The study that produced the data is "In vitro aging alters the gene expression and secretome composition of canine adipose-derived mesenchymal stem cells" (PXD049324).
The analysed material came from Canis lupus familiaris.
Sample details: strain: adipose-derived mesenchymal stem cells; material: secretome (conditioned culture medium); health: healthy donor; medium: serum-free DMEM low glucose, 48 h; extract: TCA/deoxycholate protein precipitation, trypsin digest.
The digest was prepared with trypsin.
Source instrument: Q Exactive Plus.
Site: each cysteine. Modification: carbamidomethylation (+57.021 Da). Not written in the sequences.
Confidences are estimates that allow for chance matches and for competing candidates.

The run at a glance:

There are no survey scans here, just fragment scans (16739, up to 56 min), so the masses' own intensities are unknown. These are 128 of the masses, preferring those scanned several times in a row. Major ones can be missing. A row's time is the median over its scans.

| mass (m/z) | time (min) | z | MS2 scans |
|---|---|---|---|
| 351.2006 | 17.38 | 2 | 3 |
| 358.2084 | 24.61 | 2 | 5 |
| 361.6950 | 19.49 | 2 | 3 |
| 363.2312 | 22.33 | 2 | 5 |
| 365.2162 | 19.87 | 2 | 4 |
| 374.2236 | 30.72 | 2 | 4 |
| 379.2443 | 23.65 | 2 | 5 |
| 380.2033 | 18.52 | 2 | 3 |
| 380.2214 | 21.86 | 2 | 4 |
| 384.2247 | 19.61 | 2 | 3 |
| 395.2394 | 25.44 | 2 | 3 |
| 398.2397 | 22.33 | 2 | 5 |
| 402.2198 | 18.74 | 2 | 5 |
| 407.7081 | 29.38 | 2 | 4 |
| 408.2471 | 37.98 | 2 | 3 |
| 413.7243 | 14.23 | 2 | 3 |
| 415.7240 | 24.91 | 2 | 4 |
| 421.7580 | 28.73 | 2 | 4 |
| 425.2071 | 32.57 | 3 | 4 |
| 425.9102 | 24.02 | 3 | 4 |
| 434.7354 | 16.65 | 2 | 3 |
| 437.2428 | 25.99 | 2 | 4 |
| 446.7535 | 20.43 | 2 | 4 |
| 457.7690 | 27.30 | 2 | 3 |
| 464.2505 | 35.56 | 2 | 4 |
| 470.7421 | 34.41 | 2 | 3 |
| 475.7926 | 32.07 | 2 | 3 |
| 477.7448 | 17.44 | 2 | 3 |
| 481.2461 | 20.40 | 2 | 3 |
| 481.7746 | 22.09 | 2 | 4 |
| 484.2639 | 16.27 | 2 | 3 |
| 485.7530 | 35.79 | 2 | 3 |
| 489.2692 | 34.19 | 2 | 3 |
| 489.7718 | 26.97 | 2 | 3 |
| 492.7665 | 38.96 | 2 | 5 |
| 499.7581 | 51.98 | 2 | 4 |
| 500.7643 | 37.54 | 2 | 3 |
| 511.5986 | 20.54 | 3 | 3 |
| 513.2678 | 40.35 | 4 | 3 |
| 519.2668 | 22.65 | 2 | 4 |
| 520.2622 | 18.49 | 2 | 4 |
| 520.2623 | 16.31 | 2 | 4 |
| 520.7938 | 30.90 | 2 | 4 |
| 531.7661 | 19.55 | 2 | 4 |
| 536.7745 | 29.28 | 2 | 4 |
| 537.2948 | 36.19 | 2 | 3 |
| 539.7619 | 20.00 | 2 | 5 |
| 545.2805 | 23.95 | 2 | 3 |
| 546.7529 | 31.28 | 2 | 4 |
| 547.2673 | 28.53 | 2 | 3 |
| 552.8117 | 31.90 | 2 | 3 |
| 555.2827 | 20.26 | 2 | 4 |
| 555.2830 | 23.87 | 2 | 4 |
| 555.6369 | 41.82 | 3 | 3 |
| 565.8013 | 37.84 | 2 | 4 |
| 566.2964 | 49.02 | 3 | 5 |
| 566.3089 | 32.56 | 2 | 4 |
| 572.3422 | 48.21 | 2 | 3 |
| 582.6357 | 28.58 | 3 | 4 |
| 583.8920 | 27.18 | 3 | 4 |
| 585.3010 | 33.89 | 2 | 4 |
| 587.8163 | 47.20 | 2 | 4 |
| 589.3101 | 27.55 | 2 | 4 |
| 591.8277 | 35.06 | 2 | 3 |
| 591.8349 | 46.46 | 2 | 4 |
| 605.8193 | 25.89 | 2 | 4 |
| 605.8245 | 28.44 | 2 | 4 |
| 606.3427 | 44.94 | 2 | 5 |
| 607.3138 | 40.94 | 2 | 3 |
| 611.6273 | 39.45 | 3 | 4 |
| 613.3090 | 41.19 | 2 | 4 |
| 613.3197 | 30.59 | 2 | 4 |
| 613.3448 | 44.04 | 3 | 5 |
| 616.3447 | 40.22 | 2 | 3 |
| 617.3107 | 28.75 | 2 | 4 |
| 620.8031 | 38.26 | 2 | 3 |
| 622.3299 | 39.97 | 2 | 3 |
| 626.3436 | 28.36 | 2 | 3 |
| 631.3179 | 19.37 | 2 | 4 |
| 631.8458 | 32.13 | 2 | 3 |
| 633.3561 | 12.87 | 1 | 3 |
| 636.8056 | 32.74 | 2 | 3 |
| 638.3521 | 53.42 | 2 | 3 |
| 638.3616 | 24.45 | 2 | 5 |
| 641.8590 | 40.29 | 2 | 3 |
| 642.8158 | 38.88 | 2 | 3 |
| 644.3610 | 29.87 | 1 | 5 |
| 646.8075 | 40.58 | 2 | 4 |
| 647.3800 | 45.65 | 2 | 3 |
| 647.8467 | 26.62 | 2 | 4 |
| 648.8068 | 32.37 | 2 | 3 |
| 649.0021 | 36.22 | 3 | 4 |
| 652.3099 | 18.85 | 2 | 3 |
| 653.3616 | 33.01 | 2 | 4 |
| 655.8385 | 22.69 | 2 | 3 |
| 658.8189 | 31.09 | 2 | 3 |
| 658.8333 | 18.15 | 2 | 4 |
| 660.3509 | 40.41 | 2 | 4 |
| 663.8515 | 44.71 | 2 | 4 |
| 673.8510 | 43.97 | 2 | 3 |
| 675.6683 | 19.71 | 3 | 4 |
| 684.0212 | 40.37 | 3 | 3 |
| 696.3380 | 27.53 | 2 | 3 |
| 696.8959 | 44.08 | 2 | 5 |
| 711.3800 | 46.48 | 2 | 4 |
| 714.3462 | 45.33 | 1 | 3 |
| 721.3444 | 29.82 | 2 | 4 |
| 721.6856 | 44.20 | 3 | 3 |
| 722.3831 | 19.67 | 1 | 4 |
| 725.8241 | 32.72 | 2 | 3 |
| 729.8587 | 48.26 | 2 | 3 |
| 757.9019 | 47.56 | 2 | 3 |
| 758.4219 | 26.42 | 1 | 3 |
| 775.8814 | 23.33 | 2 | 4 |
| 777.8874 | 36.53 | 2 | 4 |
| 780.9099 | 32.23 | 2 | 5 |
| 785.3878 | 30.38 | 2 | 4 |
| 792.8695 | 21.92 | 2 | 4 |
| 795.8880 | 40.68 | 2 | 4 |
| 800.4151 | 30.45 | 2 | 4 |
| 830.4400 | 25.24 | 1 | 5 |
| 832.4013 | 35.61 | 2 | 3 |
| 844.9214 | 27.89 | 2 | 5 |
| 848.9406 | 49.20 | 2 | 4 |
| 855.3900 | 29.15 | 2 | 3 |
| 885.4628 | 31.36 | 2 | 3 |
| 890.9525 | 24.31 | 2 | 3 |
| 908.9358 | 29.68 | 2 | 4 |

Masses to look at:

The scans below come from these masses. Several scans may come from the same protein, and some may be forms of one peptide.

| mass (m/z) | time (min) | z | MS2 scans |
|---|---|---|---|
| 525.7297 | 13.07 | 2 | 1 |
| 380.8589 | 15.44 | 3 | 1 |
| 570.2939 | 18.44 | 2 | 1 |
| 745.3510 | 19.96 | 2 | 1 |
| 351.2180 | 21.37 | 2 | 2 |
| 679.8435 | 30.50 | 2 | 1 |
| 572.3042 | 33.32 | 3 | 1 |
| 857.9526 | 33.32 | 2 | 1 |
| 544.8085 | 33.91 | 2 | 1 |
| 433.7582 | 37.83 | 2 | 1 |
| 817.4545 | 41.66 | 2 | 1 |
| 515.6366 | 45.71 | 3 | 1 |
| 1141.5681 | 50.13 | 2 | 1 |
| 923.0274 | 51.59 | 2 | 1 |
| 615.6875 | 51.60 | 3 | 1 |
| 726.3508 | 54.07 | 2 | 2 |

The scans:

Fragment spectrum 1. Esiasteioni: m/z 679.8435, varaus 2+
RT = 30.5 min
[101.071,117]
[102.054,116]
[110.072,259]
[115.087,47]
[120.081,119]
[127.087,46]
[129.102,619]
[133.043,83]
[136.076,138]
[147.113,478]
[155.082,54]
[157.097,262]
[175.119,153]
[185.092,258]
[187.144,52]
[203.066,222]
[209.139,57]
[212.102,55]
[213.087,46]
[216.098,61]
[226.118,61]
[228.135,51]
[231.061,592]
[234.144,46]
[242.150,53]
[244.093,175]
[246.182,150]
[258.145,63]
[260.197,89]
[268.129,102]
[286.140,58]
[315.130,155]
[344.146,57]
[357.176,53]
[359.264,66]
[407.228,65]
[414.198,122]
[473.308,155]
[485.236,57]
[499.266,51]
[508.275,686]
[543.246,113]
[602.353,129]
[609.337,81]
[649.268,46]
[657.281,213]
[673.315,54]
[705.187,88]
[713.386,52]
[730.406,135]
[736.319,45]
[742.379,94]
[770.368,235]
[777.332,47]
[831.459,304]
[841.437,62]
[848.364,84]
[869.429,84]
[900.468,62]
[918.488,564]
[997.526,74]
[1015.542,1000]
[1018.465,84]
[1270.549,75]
Fragment assignments: 147.113: y1 +K, 246.182: y2 +V, 359.264: y3 +L, 473.308: y4 +N, 602.353: y5 +E, 730.406: y6 +Q, 831.459: y7 +T, 918.488: y8 +S, 1015.542: y9 +P, 508.275: y9(2+), 231.061: b2 +DD, 344.146: b3 +I, 129.102: y1-H2O, 713.386: y6-NH3, 407.228: y7-H2O(2+), 997.526: y9-H2O, 499.266: y9-H2O(2+), 203.066: a2, 157.097: internal-PS-CO, 185.092: internal-PS, 216.098: internal-EN-CO, 228.135: internal-NL, 244.093: internal-EN, 268.129: internal-PST-H2O, 286.140: internal-PST, 357.176: internal-ENL, 414.198: internal-PSTQ, 485.236: internal-QENL, 657.281: internal-PSTQEN, 101.071: imm. Q, 102.054: imm. E
Peptide matches:
1. DDIPSTQENLVK | 99%

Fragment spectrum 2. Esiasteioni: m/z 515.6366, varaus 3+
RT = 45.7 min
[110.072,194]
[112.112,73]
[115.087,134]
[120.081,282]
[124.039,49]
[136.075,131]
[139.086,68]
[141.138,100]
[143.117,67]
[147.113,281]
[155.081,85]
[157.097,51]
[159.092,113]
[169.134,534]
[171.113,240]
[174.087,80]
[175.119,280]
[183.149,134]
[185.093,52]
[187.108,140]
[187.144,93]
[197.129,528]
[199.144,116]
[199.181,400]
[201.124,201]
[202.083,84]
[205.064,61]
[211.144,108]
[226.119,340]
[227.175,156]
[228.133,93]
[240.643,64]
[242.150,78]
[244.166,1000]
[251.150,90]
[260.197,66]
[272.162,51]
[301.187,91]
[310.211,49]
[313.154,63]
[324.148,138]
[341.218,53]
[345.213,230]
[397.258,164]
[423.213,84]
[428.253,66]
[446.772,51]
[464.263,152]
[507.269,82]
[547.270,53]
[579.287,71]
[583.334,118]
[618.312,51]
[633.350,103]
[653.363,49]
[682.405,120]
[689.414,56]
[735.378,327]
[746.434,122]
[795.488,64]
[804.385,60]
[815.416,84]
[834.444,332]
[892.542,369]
Fragment assignments: 147.113: y1 +K, 260.197: y2 +L, 397.258: y3 +H, 583.334: y4 +W, 682.405: y5 +V, 795.488: y6 +L, 892.542: y7 +P, 446.772: y7(2+), 227.175: b2 +LL, 341.218: b3 +N, 428.253: b4 +S, 653.363: b6 +PQ, 199.181: a2, 310.211: internal-PLV, 313.154: internal-SPQ, 423.213: internal-VWH, 633.350: internal-PLVWH, 746.434: internal-PLVWHL, 110.072: imm. H, 159.092: imm. W
Peptide matches:
1. LLNSPQPLVWHLK | 99%

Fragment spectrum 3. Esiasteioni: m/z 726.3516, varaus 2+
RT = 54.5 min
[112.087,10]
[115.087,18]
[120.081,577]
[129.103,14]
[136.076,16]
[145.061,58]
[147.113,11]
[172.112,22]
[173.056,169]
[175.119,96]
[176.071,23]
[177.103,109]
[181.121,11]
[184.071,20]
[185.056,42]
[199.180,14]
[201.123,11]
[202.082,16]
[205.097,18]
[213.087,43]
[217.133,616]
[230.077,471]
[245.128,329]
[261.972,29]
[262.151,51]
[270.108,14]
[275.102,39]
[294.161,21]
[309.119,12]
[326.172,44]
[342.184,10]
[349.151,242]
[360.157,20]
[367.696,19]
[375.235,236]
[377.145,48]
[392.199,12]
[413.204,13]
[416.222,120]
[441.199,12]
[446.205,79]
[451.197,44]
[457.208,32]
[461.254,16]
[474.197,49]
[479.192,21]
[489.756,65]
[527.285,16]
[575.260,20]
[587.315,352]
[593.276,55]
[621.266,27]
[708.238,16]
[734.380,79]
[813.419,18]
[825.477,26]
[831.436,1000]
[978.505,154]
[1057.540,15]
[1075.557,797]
Fragment assignments: 175.119: y1 +R, 262.151: y2 +S, 375.235: y3 +I, 587.315: y5 +PD, 734.380: y6 +F, 367.696: y6(2+), 831.436: y7 +P, 416.222: y7(2+), 978.505: y8 +F, 489.756: y8(2+), 1075.557: y9 +P, 173.056: b2 +N(deam)G, 230.077: b3 +G, 377.145: b4 +F, 474.197: b5 +P, 621.266: b6 +F, 813.419: y7-H2O, 1057.540: y9-H2O, 145.061: a2, 202.082: a3, 349.151: a4, 446.205: a5, 177.103: internal-GF-CO, 201.123: internal-IS, 205.097: internal-GF, 213.087: internal-PD, 217.133: internal-FP-CO, 245.128: internal-FP, 326.172: internal-PDI, 342.184: internal-PFP, 360.157: internal-FPD, 392.199: internal-FPF, 413.204: internal-PDIS, 457.208: internal-PFPD, 112.087: imm. R-NH3, 120.081: imm. F
Peptide matches:
1. N(deam)GGFPFPFPDISR | 99%

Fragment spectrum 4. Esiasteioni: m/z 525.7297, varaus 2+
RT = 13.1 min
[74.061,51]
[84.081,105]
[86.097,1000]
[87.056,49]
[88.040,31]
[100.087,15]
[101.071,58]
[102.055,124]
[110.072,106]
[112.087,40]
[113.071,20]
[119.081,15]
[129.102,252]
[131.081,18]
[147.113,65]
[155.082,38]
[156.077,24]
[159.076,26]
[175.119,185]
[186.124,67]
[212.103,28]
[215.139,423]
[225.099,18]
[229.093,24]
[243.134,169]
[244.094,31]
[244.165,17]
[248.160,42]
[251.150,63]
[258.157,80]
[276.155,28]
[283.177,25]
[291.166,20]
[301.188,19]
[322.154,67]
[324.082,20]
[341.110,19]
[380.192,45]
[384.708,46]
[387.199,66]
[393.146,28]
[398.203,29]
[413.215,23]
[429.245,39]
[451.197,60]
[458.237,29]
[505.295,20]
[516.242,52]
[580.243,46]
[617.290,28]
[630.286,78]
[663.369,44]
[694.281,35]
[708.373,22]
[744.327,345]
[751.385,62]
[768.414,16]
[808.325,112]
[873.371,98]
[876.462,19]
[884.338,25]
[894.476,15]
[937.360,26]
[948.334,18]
Fragment assignments: 175.119: y1 +R, 322.154: y2 +M(ox), 451.197: y3 +E, 580.243: y4 +E, 694.281: y5 +N, 808.325: y6 +N, 937.360: y7 +E, 243.134: b2 +LE, 258.157: y2-CH4SO, 387.199: y3-CH4SO, 516.242: y4-CH4SO, 630.286: y5-CH4SO, 744.327: y6-CH4SO, 873.371: y7-CH4SO, 215.139: a2, 229.093: internal-NN, 244.094: internal-EN, 86.097: imm. L/I, 87.056: imm. N, 102.055: imm. E, 112.087: imm. R-NH3
Peptide matches:
1. LENNEEM(ox)R | 99%

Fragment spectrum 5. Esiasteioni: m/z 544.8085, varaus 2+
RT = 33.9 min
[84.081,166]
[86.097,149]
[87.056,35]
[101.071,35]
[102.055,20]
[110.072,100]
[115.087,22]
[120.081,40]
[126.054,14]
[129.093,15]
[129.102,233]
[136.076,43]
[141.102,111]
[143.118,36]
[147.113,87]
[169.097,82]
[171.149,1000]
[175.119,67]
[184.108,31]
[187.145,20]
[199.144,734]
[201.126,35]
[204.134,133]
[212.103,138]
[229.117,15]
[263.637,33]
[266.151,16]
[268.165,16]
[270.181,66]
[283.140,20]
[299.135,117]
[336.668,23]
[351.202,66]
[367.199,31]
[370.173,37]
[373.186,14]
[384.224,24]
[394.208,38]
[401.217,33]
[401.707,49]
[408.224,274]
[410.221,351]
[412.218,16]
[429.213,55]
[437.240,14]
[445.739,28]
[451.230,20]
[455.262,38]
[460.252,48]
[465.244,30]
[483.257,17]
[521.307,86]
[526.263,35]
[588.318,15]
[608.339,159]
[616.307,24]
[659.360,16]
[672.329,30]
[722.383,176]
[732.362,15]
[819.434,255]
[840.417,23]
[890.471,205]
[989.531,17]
Fragment assignments: 147.113: y1 +K, 204.134: y2 +G, 351.202: y3 +F, 408.224: y4 +G, 521.307: y5 +I, 608.339: y6 +S, 722.383: y7 +N, 819.434: y8 +P, 410.221: y8(2+), 890.471: y9 +A, 445.739: y9(2+), 989.531: y10 +V, 199.144: b2 +VV, 270.181: b3 +A, 129.102: y1-H2O, 401.217: y8-H2O(2+), 401.707: y8-NH3(2+), 171.149: a2, 141.102: internal-AP-CO, 169.097: internal-AP, 184.108: internal-PN-CO, 212.103: internal-PN, 268.165: internal-VAP, 283.140: internal-APN, 299.135: internal-PNS, 370.173: internal-APNS, 412.218: internal-PNSI, 616.307: internal-PNSIGF, 84.081: imm. K-NH3, 86.097: imm. L/I, 87.056: imm. N, 120.081: imm. F
Peptide matches:
1. VVAPNSIGFGK | 99%

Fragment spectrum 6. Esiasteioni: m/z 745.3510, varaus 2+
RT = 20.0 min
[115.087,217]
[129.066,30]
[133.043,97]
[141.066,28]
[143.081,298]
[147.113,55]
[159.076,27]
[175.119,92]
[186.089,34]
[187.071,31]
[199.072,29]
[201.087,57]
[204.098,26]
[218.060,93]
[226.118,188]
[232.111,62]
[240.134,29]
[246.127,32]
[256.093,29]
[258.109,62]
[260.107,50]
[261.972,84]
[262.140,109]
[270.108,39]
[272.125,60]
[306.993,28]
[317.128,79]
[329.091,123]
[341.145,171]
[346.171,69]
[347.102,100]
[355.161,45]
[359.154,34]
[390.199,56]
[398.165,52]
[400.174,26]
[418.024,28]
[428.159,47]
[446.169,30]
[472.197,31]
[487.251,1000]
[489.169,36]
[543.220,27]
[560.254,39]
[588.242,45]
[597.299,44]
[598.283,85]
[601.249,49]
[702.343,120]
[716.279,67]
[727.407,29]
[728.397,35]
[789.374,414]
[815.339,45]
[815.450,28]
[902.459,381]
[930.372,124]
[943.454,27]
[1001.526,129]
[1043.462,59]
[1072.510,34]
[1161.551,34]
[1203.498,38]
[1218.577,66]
Fragment assignments: 147.113: y1 +K, 262.140: y2 +D, 390.199: y3 +Q, 487.251: y4 +P, 702.343: y6 +SQ, 789.374: y7 +S, 902.459: y8 +I, 1001.526: y9 +V, 1161.551: y10 +C, 1218.577: y11 +G, 143.081: b2 +AA, 272.125: b3 +E, 588.242: b6 +GCV, 597.299: y5-H2O, 598.283: y5-NH3, 115.087: a2, 159.076: internal-EG-CO, 187.071: internal-EG, 201.087: internal-AE, 218.060: internal-GC, 226.118: internal-QP, 232.111: internal-CV-CO, 258.109: internal-AEG, 260.107: internal-CV, 317.128: internal-GCV, 329.091: internal-EGC-H2O, 341.145: internal-PQD, 347.102: internal-EGC, 446.169: internal-EGCV, 133.043: imm. C(cam)
Peptide matches:
1. AAEGCVISSQPQDK | 99%

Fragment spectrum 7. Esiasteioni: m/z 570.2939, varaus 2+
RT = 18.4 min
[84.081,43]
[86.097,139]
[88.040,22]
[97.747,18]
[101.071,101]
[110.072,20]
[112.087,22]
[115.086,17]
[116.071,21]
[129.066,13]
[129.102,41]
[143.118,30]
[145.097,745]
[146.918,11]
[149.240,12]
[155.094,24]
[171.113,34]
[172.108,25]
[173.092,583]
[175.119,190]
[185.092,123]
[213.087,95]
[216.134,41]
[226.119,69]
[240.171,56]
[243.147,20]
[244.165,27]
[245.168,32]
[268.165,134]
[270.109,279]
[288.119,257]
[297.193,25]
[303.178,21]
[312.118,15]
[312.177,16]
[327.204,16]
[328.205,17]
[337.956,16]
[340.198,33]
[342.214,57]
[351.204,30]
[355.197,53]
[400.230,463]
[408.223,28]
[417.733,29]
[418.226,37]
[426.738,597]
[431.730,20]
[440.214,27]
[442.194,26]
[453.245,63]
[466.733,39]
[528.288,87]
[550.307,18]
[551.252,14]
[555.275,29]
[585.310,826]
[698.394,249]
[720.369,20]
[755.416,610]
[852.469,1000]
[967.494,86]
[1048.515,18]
Fragment assignments: 175.119: y1 +R, 303.178: y2 +Q, 400.230: y3 +P, 528.288: y4 +Q, 585.310: y5 +G, 698.394: y6 +L, 755.416: y7 +G, 852.469: y8 +P, 426.738: y8(2+), 967.494: y9 +D, 173.092: b2 +TA, 288.119: b3 +D, 442.194: b5 +PG, 555.275: b6 +L, 418.226: y8-NH3(2+), 270.109: b3-H2O, 145.097: a2, 143.118: internal-GL-CO, 171.113: internal-GL, 185.092: internal-DP-CO, 213.087: internal-DP, 226.119: internal-QP, 268.165: internal-PGL, 453.245: internal-PGLGQ, 86.097: imm. L/I, 88.040: imm. D, 101.071: imm. Q, 112.087: imm. R-NH3
Peptide matches:
1. TADPGLGQPQR | 99%

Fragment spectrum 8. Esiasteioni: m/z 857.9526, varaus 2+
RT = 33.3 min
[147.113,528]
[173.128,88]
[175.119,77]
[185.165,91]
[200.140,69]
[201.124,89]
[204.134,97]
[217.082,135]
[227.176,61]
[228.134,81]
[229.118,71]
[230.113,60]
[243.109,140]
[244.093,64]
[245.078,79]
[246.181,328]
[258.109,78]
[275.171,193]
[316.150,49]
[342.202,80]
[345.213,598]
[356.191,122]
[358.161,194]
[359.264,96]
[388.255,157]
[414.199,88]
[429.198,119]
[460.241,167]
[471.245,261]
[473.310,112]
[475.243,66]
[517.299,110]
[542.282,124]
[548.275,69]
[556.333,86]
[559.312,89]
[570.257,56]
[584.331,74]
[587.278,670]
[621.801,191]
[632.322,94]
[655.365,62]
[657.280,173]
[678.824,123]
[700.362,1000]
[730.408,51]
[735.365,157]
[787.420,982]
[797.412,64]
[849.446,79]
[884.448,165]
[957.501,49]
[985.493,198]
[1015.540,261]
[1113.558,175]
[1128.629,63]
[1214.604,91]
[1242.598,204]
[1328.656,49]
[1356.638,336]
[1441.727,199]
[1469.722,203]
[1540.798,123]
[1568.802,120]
Relative to scan 1, this peptide measures about 356.22 Da heavier. Shared peaks include scan 1's y1, y2, y3, y4, y6 and y9. Moved by the same mass: that scan's b2 to 587.278 (b5 here), b3 to 700.362 (b6 here).
Fragment assignments: 147.113: y1 +K, 246.181: y2 +V, 359.264: y3 +L, 473.310: y4 +N, 730.408: y6 +QE, 1015.540: y9 +PST, 1128.629: y10 +I, 201.124: b2 +SI, 587.278: b5 +RDD, 700.362: b6 +I, 797.412: b7 +P, 884.448: b8 +S, 985.493: b9 +T, 1113.558: b10 +Q, 1242.598: b11 +E, 621.801: b11(2+), 1356.638: b12 +N, 678.824: b12(2+), 1469.722: b13 +L, 735.365: b13(2+), 1568.802: b14 +V, 570.257: b5-NH3, 548.275: b10-H2O(2+), 173.128: a2, 957.501: a9, 1214.604: a11, 1441.727: a13, 1540.798: a14, 849.446: precursor-NH3(2+), 200.140: internal-NL-CO, 228.134: internal-NL, 229.118: internal-DI, 230.113: internal-TQ, 244.093: internal-EN, 258.109: internal-QE, 414.199: internal-PSTQ, 657.280: internal-PSTQEN
Peptide matches:
1. SIRDDIPSTQENLVK | 99%

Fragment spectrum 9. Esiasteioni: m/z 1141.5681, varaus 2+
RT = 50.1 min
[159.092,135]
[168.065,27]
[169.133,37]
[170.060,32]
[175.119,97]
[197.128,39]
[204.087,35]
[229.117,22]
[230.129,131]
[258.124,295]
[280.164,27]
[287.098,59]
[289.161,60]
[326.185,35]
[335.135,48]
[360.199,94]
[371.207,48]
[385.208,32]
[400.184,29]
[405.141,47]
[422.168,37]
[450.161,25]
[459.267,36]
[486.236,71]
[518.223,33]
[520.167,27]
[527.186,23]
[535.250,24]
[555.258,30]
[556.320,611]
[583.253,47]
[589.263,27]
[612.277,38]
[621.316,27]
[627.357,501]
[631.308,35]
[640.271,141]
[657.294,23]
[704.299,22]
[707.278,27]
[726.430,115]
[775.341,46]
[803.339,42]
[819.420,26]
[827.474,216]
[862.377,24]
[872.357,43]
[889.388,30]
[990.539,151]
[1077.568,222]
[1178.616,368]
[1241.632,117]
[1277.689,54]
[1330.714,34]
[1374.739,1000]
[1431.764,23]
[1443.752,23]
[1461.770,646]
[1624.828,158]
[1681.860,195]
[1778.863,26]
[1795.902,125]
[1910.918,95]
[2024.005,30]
Fragment assignments: 175.119: y1 +R, 289.161: y2 +N, 360.199: y3 +A, 459.267: y4 +V, 556.320: y5 +P, 627.357: y6 +A, 726.430: y7 +V, 827.474: y8 +T, 990.539: y9 +Y, 1077.568: y10 +S, 1178.616: y11 +T, 1277.689: y12 +V, 1374.739: y13 +P, 1461.770: y14 +S, 1624.828: y15 +Y, 1681.860: y16 +G, 1795.902: y17 +N, 1910.918: y18 +D, 2024.005: y19 +L, 258.124: b2 +WA, 371.207: b3 +L, 486.236: b4 +D, 657.294: b6 +NG, 1443.752: y14-H2O, 1778.863: y17-NH3, 583.253: b5-NH3, 640.271: b6-NH3, 803.339: b7-NH3, 889.388: b8-H2O, 230.129: a2, 169.133: internal-PV-CO, 197.128: internal-PV, 229.117: internal-LD, 287.098: internal-DNG, 335.135: internal-NGY, 385.208: internal-SPVT, 400.184: internal-LDNG, 422.168: internal-NGYS, 450.161: internal-DNGY, 159.092: imm. W
Peptide matches:
1. WALDNGYSPVTSYTVAPVANR at M+1 | 99%

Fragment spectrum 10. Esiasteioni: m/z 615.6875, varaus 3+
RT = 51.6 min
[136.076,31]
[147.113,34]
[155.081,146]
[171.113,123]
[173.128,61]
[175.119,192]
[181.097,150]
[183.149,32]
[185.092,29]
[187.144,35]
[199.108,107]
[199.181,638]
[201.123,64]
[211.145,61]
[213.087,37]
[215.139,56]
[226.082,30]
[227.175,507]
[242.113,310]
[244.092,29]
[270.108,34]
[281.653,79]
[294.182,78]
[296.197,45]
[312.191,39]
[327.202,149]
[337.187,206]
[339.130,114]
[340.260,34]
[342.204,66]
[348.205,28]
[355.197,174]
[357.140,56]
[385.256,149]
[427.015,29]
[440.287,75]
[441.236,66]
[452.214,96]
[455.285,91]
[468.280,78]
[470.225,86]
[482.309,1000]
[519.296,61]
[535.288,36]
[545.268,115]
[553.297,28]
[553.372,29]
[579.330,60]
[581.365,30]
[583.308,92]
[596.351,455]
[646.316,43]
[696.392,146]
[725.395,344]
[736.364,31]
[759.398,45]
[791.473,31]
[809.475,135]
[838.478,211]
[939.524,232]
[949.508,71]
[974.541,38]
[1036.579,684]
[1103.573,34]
Fragment assignments: 175.119: y1 +R, 385.256: y3 +PI, 482.309: y4 +P, 596.351: y5 +N, 725.395: y6 +E, 838.478: y7 +L, 939.524: y8 +T, 1036.579: y9 +P, 227.175: b2 +IL, 340.260: b3 +L, 455.285: b4 +D, 696.392: b7 +PGS, 809.475: b8 +L, 579.330: y5-NH3, 791.473: b8-H2O, 199.181: a2, 155.081: internal-PG, 171.113: internal-PT-CO, 173.128: internal-SL-CO, 181.097: internal-PT-H2O, 183.149: internal-LP-CO, 185.092: internal-DP-CO, 187.144: internal-TL-CO, 199.108: internal-PT, 201.123: internal-SL, 211.145: internal-LP, 213.087: internal-DP, 215.139: internal-TL, 226.082: internal-EN-H2O, 242.113: internal-PGS, 244.092: internal-EN, 270.108: internal-DPG, 294.182: internal-LPT-H2O, 312.191: internal-LPT, 342.204: internal-LLD, 355.197: internal-PGSL, 357.140: internal-DPGS, 441.236: internal-PTLE, 553.297: internal-PGSLPT
Peptide matches:
1. ILLDPGSLPTLENPPIR | 99%

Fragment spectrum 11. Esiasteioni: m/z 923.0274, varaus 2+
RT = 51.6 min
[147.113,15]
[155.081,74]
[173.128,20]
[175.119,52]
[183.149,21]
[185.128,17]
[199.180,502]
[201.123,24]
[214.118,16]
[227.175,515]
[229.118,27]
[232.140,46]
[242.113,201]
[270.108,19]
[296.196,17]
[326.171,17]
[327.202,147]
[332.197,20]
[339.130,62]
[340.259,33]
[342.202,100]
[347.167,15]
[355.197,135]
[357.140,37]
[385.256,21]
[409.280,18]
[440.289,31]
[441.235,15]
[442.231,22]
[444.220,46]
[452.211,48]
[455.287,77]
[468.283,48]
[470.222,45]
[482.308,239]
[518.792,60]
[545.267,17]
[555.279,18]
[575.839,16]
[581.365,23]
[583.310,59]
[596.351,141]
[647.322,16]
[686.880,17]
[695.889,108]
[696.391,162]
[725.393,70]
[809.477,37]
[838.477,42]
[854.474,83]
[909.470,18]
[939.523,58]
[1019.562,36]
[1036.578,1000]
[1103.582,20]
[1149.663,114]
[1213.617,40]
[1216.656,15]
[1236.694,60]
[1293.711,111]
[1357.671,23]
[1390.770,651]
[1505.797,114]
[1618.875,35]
Same neutral mass as scan 10, in a different charge state and at about the same time. The peaks in common include that scan's y1, y3, y4, y5, y6, y7, y8 and y9.
Fragment assignments: 175.119: y1 +R, 385.256: y3 +PI, 482.308: y4 +P, 596.351: y5 +N, 725.393: y6 +E, 838.477: y7 +L, 939.523: y8 +T, 1036.578: y9 +P, 518.792: y9(2+), 1149.663: y10 +L, 1236.694: y11 +S, 1293.711: y12 +G, 1390.770: y13 +P, 695.889: y13(2+), 1505.797: y14 +D, 1618.875: y15 +L, 227.175: b2 +IL, 340.259: b3 +L, 455.287: b4 +D, 696.391: b7 +PGS, 809.477: b8 +L, 686.880: y13-H2O(2+), 199.180: a2, 155.081: internal-PG, 173.128: internal-SL-CO, 201.123: internal-SL, 229.118: internal-LD, 242.113: internal-PGS, 270.108: internal-DPG, 326.171: internal-LDP, 342.202: internal-LLD, 355.197: internal-PGSL, 357.140: internal-DPGS, 441.235: internal-PTLE, 555.279: internal-PTLEN
Peptide matches:
1. ILLDPGSLPTLENPPIR | 99%

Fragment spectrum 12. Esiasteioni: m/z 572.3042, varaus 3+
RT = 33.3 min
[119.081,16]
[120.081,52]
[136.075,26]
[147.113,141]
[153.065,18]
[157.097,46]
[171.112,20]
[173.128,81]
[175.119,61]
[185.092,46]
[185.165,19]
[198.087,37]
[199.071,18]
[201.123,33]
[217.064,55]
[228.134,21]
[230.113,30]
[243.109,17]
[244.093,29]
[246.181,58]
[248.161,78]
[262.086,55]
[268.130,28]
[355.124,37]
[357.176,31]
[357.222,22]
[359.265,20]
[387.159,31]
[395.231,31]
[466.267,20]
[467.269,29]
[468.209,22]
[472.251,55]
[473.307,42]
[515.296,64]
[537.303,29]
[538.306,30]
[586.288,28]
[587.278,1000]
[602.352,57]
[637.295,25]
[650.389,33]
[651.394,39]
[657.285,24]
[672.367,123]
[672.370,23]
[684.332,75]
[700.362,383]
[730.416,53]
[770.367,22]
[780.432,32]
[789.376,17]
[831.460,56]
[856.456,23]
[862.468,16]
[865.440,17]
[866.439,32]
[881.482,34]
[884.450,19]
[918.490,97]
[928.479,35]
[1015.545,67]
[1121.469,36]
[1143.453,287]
Same neutral mass as scan 8, in a different charge state and at about the same time. Shared peaks include that scan's b6, b8, y1, y2, y3, y4, y6 and y9.
Fragment assignments: 147.113: y1 +K, 246.181: y2 +V, 359.265: y3 +L, 473.307: y4 +N, 602.352: y5 +E, 730.416: y6 +Q, 831.460: y7 +T, 918.490: y8 +S, 1015.545: y9 +P, 201.123: b2 +SI, 357.222: b3 +R, 472.251: b4 +D, 587.278: b5 +D, 700.362: b6 +I, 884.450: b8 +PS, 866.439: b8-H2O, 173.128: a2, 672.367: a6, 856.456: a8, 157.097: internal-PS-CO, 185.092: internal-PS, 228.134: internal-NL, 230.113: internal-TQ, 244.093: internal-EN, 357.176: internal-ENL, 387.159: internal-RDD, 657.285: internal-PSTQEN
Peptide matches:
1. SIRDDIPSTQENLVK | 99%

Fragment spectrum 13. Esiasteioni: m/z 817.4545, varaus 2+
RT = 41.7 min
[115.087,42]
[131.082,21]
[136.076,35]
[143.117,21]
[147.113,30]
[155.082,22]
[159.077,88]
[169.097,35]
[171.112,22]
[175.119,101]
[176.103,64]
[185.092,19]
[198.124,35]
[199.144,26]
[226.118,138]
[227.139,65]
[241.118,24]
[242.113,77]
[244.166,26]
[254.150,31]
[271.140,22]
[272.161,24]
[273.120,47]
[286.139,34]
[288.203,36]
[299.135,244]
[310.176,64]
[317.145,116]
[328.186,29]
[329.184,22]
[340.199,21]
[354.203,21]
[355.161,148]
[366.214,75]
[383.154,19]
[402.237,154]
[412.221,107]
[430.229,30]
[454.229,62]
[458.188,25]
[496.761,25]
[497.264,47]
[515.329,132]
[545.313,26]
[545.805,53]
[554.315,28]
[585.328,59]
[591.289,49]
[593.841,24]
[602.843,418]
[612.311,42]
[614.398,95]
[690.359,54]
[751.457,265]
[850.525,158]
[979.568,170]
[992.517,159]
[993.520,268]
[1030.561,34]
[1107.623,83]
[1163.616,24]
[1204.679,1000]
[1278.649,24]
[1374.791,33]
Fragment assignments: 175.119: y1 +R, 288.203: y2 +L, 515.329: y4 +LN, 614.398: y5 +V, 751.457: y6 +H, 850.525: y7 +V, 979.568: y8 +E, 1107.623: y9 +Q, 554.315: y9(2+), 1204.679: y10 +P, 602.843: y10(2+), 1374.791: y12 +GL, 159.077: b2 +GT, 317.145: b4 +TG, 430.229: b5 +L, 545.313: y9-H2O(2+), 545.805: y9-NH3(2+), 593.841: y10-H2O(2+), 242.113: b3-H2O, 299.135: b4-H2O, 412.221: b5-H2O, 131.082: a2, 402.237: a5, 143.117: internal-GL-CO, 171.112: internal-GL, 198.124: internal-PQ-CO, 226.118: internal-PQ, 254.150: internal-TGL-H2O, 272.161: internal-TGL, 355.161: internal-PQE, 454.229: internal-PQEV, 591.289: internal-PQEVH, 690.359: internal-PQEVHV
Peptide matches:
1. GTTGLPQEVHVLNLR | 99%

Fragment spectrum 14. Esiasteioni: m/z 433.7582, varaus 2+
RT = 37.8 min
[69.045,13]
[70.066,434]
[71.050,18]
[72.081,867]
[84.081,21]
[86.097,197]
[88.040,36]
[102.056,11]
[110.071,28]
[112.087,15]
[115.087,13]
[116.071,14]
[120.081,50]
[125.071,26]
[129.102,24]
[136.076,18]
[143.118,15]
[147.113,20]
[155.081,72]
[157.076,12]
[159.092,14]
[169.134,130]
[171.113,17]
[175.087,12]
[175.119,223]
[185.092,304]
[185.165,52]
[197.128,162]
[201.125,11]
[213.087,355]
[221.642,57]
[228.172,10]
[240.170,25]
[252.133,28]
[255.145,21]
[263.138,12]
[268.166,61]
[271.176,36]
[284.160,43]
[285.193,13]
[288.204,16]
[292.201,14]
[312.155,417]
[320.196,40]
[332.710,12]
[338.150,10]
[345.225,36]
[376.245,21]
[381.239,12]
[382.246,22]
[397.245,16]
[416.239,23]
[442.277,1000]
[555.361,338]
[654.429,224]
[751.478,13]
Fragment assignments: 175.119: y1 +R, 288.204: y2 +I, 345.225: y3 +G, 442.277: y4 +P, 221.642: y4(2+), 555.361: y5 +I, 654.429: y6 +V, 751.478: y7 +P, 376.245: y7(2+), 213.087: b2 +DP, 312.155: b3 +V, 271.176: y2-NH3, 88.040: a1, 185.092: a2, 284.160: a3, 143.118: internal-GI-CO, 155.081: internal-PG, 169.134: internal-PV-CO, 171.113: internal-GI, 197.128: internal-PV, 268.166: internal-IPG, 70.066: imm. P, 72.081: imm. V, 86.097: imm. L/I, 112.087: imm. R-NH3
Peptide matches:
1. DPVIPGIR | 99%

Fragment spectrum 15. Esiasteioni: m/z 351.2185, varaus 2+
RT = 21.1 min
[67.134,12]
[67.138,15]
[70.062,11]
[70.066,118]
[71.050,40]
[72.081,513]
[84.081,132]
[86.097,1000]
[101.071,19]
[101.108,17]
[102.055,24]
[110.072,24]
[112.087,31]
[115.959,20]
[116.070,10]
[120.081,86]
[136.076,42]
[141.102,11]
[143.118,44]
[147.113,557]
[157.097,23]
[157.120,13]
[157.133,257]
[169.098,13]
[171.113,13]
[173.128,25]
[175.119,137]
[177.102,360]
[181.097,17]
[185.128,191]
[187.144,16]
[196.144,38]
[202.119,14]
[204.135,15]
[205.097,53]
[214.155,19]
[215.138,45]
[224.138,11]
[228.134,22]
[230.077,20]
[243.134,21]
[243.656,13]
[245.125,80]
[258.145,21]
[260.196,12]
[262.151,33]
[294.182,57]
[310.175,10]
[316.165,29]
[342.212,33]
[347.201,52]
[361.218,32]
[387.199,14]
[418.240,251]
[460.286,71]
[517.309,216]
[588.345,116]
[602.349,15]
Fragment assignments: 175.119: y1 +R, 262.151: y2 +S, 361.218: y3 +V, 418.240: y4 +G, 517.309: y5 +V, 588.345: y6 +A, 185.128: b2 +LA, 245.125: y2-NH3, 157.133: a2, 342.212: precursor-H2O(2+), 143.118: internal-AV-CO, 157.097: internal-VG, 171.113: internal-AV, 228.134: internal-AVG, 72.081: imm. V, 86.097: imm. L/I, 112.087: imm. R-NH3
Peptide matches:
1. LAVGVSR | 99%

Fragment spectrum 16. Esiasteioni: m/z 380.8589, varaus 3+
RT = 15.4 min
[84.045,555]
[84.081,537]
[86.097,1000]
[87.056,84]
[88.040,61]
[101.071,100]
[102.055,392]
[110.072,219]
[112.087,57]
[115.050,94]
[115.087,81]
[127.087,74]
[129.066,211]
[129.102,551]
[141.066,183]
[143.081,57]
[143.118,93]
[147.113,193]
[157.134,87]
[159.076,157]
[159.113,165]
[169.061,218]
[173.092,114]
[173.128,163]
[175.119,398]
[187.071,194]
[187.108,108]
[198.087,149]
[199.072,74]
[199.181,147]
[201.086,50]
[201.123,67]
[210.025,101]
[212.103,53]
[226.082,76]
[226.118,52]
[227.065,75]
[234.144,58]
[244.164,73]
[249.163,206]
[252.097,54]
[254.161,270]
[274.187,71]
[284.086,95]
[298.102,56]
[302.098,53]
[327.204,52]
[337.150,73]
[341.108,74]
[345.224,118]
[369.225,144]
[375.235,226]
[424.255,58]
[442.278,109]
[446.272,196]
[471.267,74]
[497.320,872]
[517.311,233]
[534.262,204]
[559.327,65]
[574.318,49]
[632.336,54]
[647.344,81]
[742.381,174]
Fragment assignments: 147.113: y1 +K, 244.164: y2 +P, 497.320: y4 +PR, 249.163: y4(2+), 187.071: b2 +EG, 129.102: y1-H2O, 169.061: b2-H2O, 226.082: b3-H2O, 102.055: a1, 159.076: a2, 284.086: internal-GED-H2O, 302.098: internal-GED, 84.045: imm. E-H2O, 84.081: imm. K-NH3, 88.040: imm. D, 112.087: imm. R-NH3
Peptide matches:
1. EGGEDGVPRPK | 99%

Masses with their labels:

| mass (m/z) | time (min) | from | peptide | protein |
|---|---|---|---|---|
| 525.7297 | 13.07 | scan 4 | LENNEEM(ox)R | Transforming growth factor beta receptor type 3 (A0A8C0RZ90) |
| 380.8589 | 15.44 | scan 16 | EGGEDGVPRPK | Transforming growth factor beta receptor type 3 (A0A8C0RZ90) |
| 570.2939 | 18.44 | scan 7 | TADPGLGQPQR | Transforming growth factor beta receptor type 3 (A0A8C0RZ90) |
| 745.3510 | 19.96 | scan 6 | AAEGCVISSQPQDK | Transforming growth factor beta receptor type 3 (A0A8C0RZ90) |
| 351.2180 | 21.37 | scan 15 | LAVGVSR | Transforming growth factor beta receptor type 3 (A0A8C0RZ90) |
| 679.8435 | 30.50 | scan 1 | DDIPSTQENLVK | Transforming growth factor beta receptor type 3 (A0A8C0RZ90) |
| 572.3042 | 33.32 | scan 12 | SIRDDIPSTQENLVK | Transforming growth factor beta receptor type 3 (A0A8C0RZ90) |
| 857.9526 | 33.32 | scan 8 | SIRDDIPSTQENLVK | Transforming growth factor beta receptor type 3 (A0A8C0RZ90) |
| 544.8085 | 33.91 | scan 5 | VVAPNSIGFGK | Transforming growth factor beta receptor type 3 (A0A8C0RZ90) |
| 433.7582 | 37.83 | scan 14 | DPVIPGIR | Transforming growth factor beta receptor type 3 (A0A8C0RZ90) |
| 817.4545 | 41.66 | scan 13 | GTTGLPQEVHVLNLR | Transforming growth factor beta receptor type 3 (A0A8C0RZ90) |
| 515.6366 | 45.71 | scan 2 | LLNSPQPLVWHLK | Transforming growth factor beta receptor type 3 (A0A8C0RZ90) |
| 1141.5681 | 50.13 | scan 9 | WALDNGYSPVTSYTVAPVANR at M+1 | Transforming growth factor beta receptor type 3 (A0A8C0RZ90) |
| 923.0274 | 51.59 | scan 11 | ILLDPGSLPTLENPPIR | Transforming growth factor beta receptor type 3 (A0A8C0RZ90) |
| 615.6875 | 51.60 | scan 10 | ILLDPGSLPTLENPPIR | Transforming growth factor beta receptor type 3 (A0A8C0RZ90) |
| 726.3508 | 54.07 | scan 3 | N(deam)GGFPFPFPDISR | Transforming growth factor beta receptor type 3 (A0A8C0RZ90) |

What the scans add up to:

- Scans 1, 2, 3, 4, 5, 6, 7, 8, 9, 10, 11, 12, 13, 14, 15 and 16: 14 peptides of Transforming growth factor beta receptor type 3 (A0A8C0RZ90). These scans cover residues 65-90, 112-124, 128-134, 226-239, 303-313, 324-359, 364-371, 384-400, 406-418 and 423-441 of its 951 residues.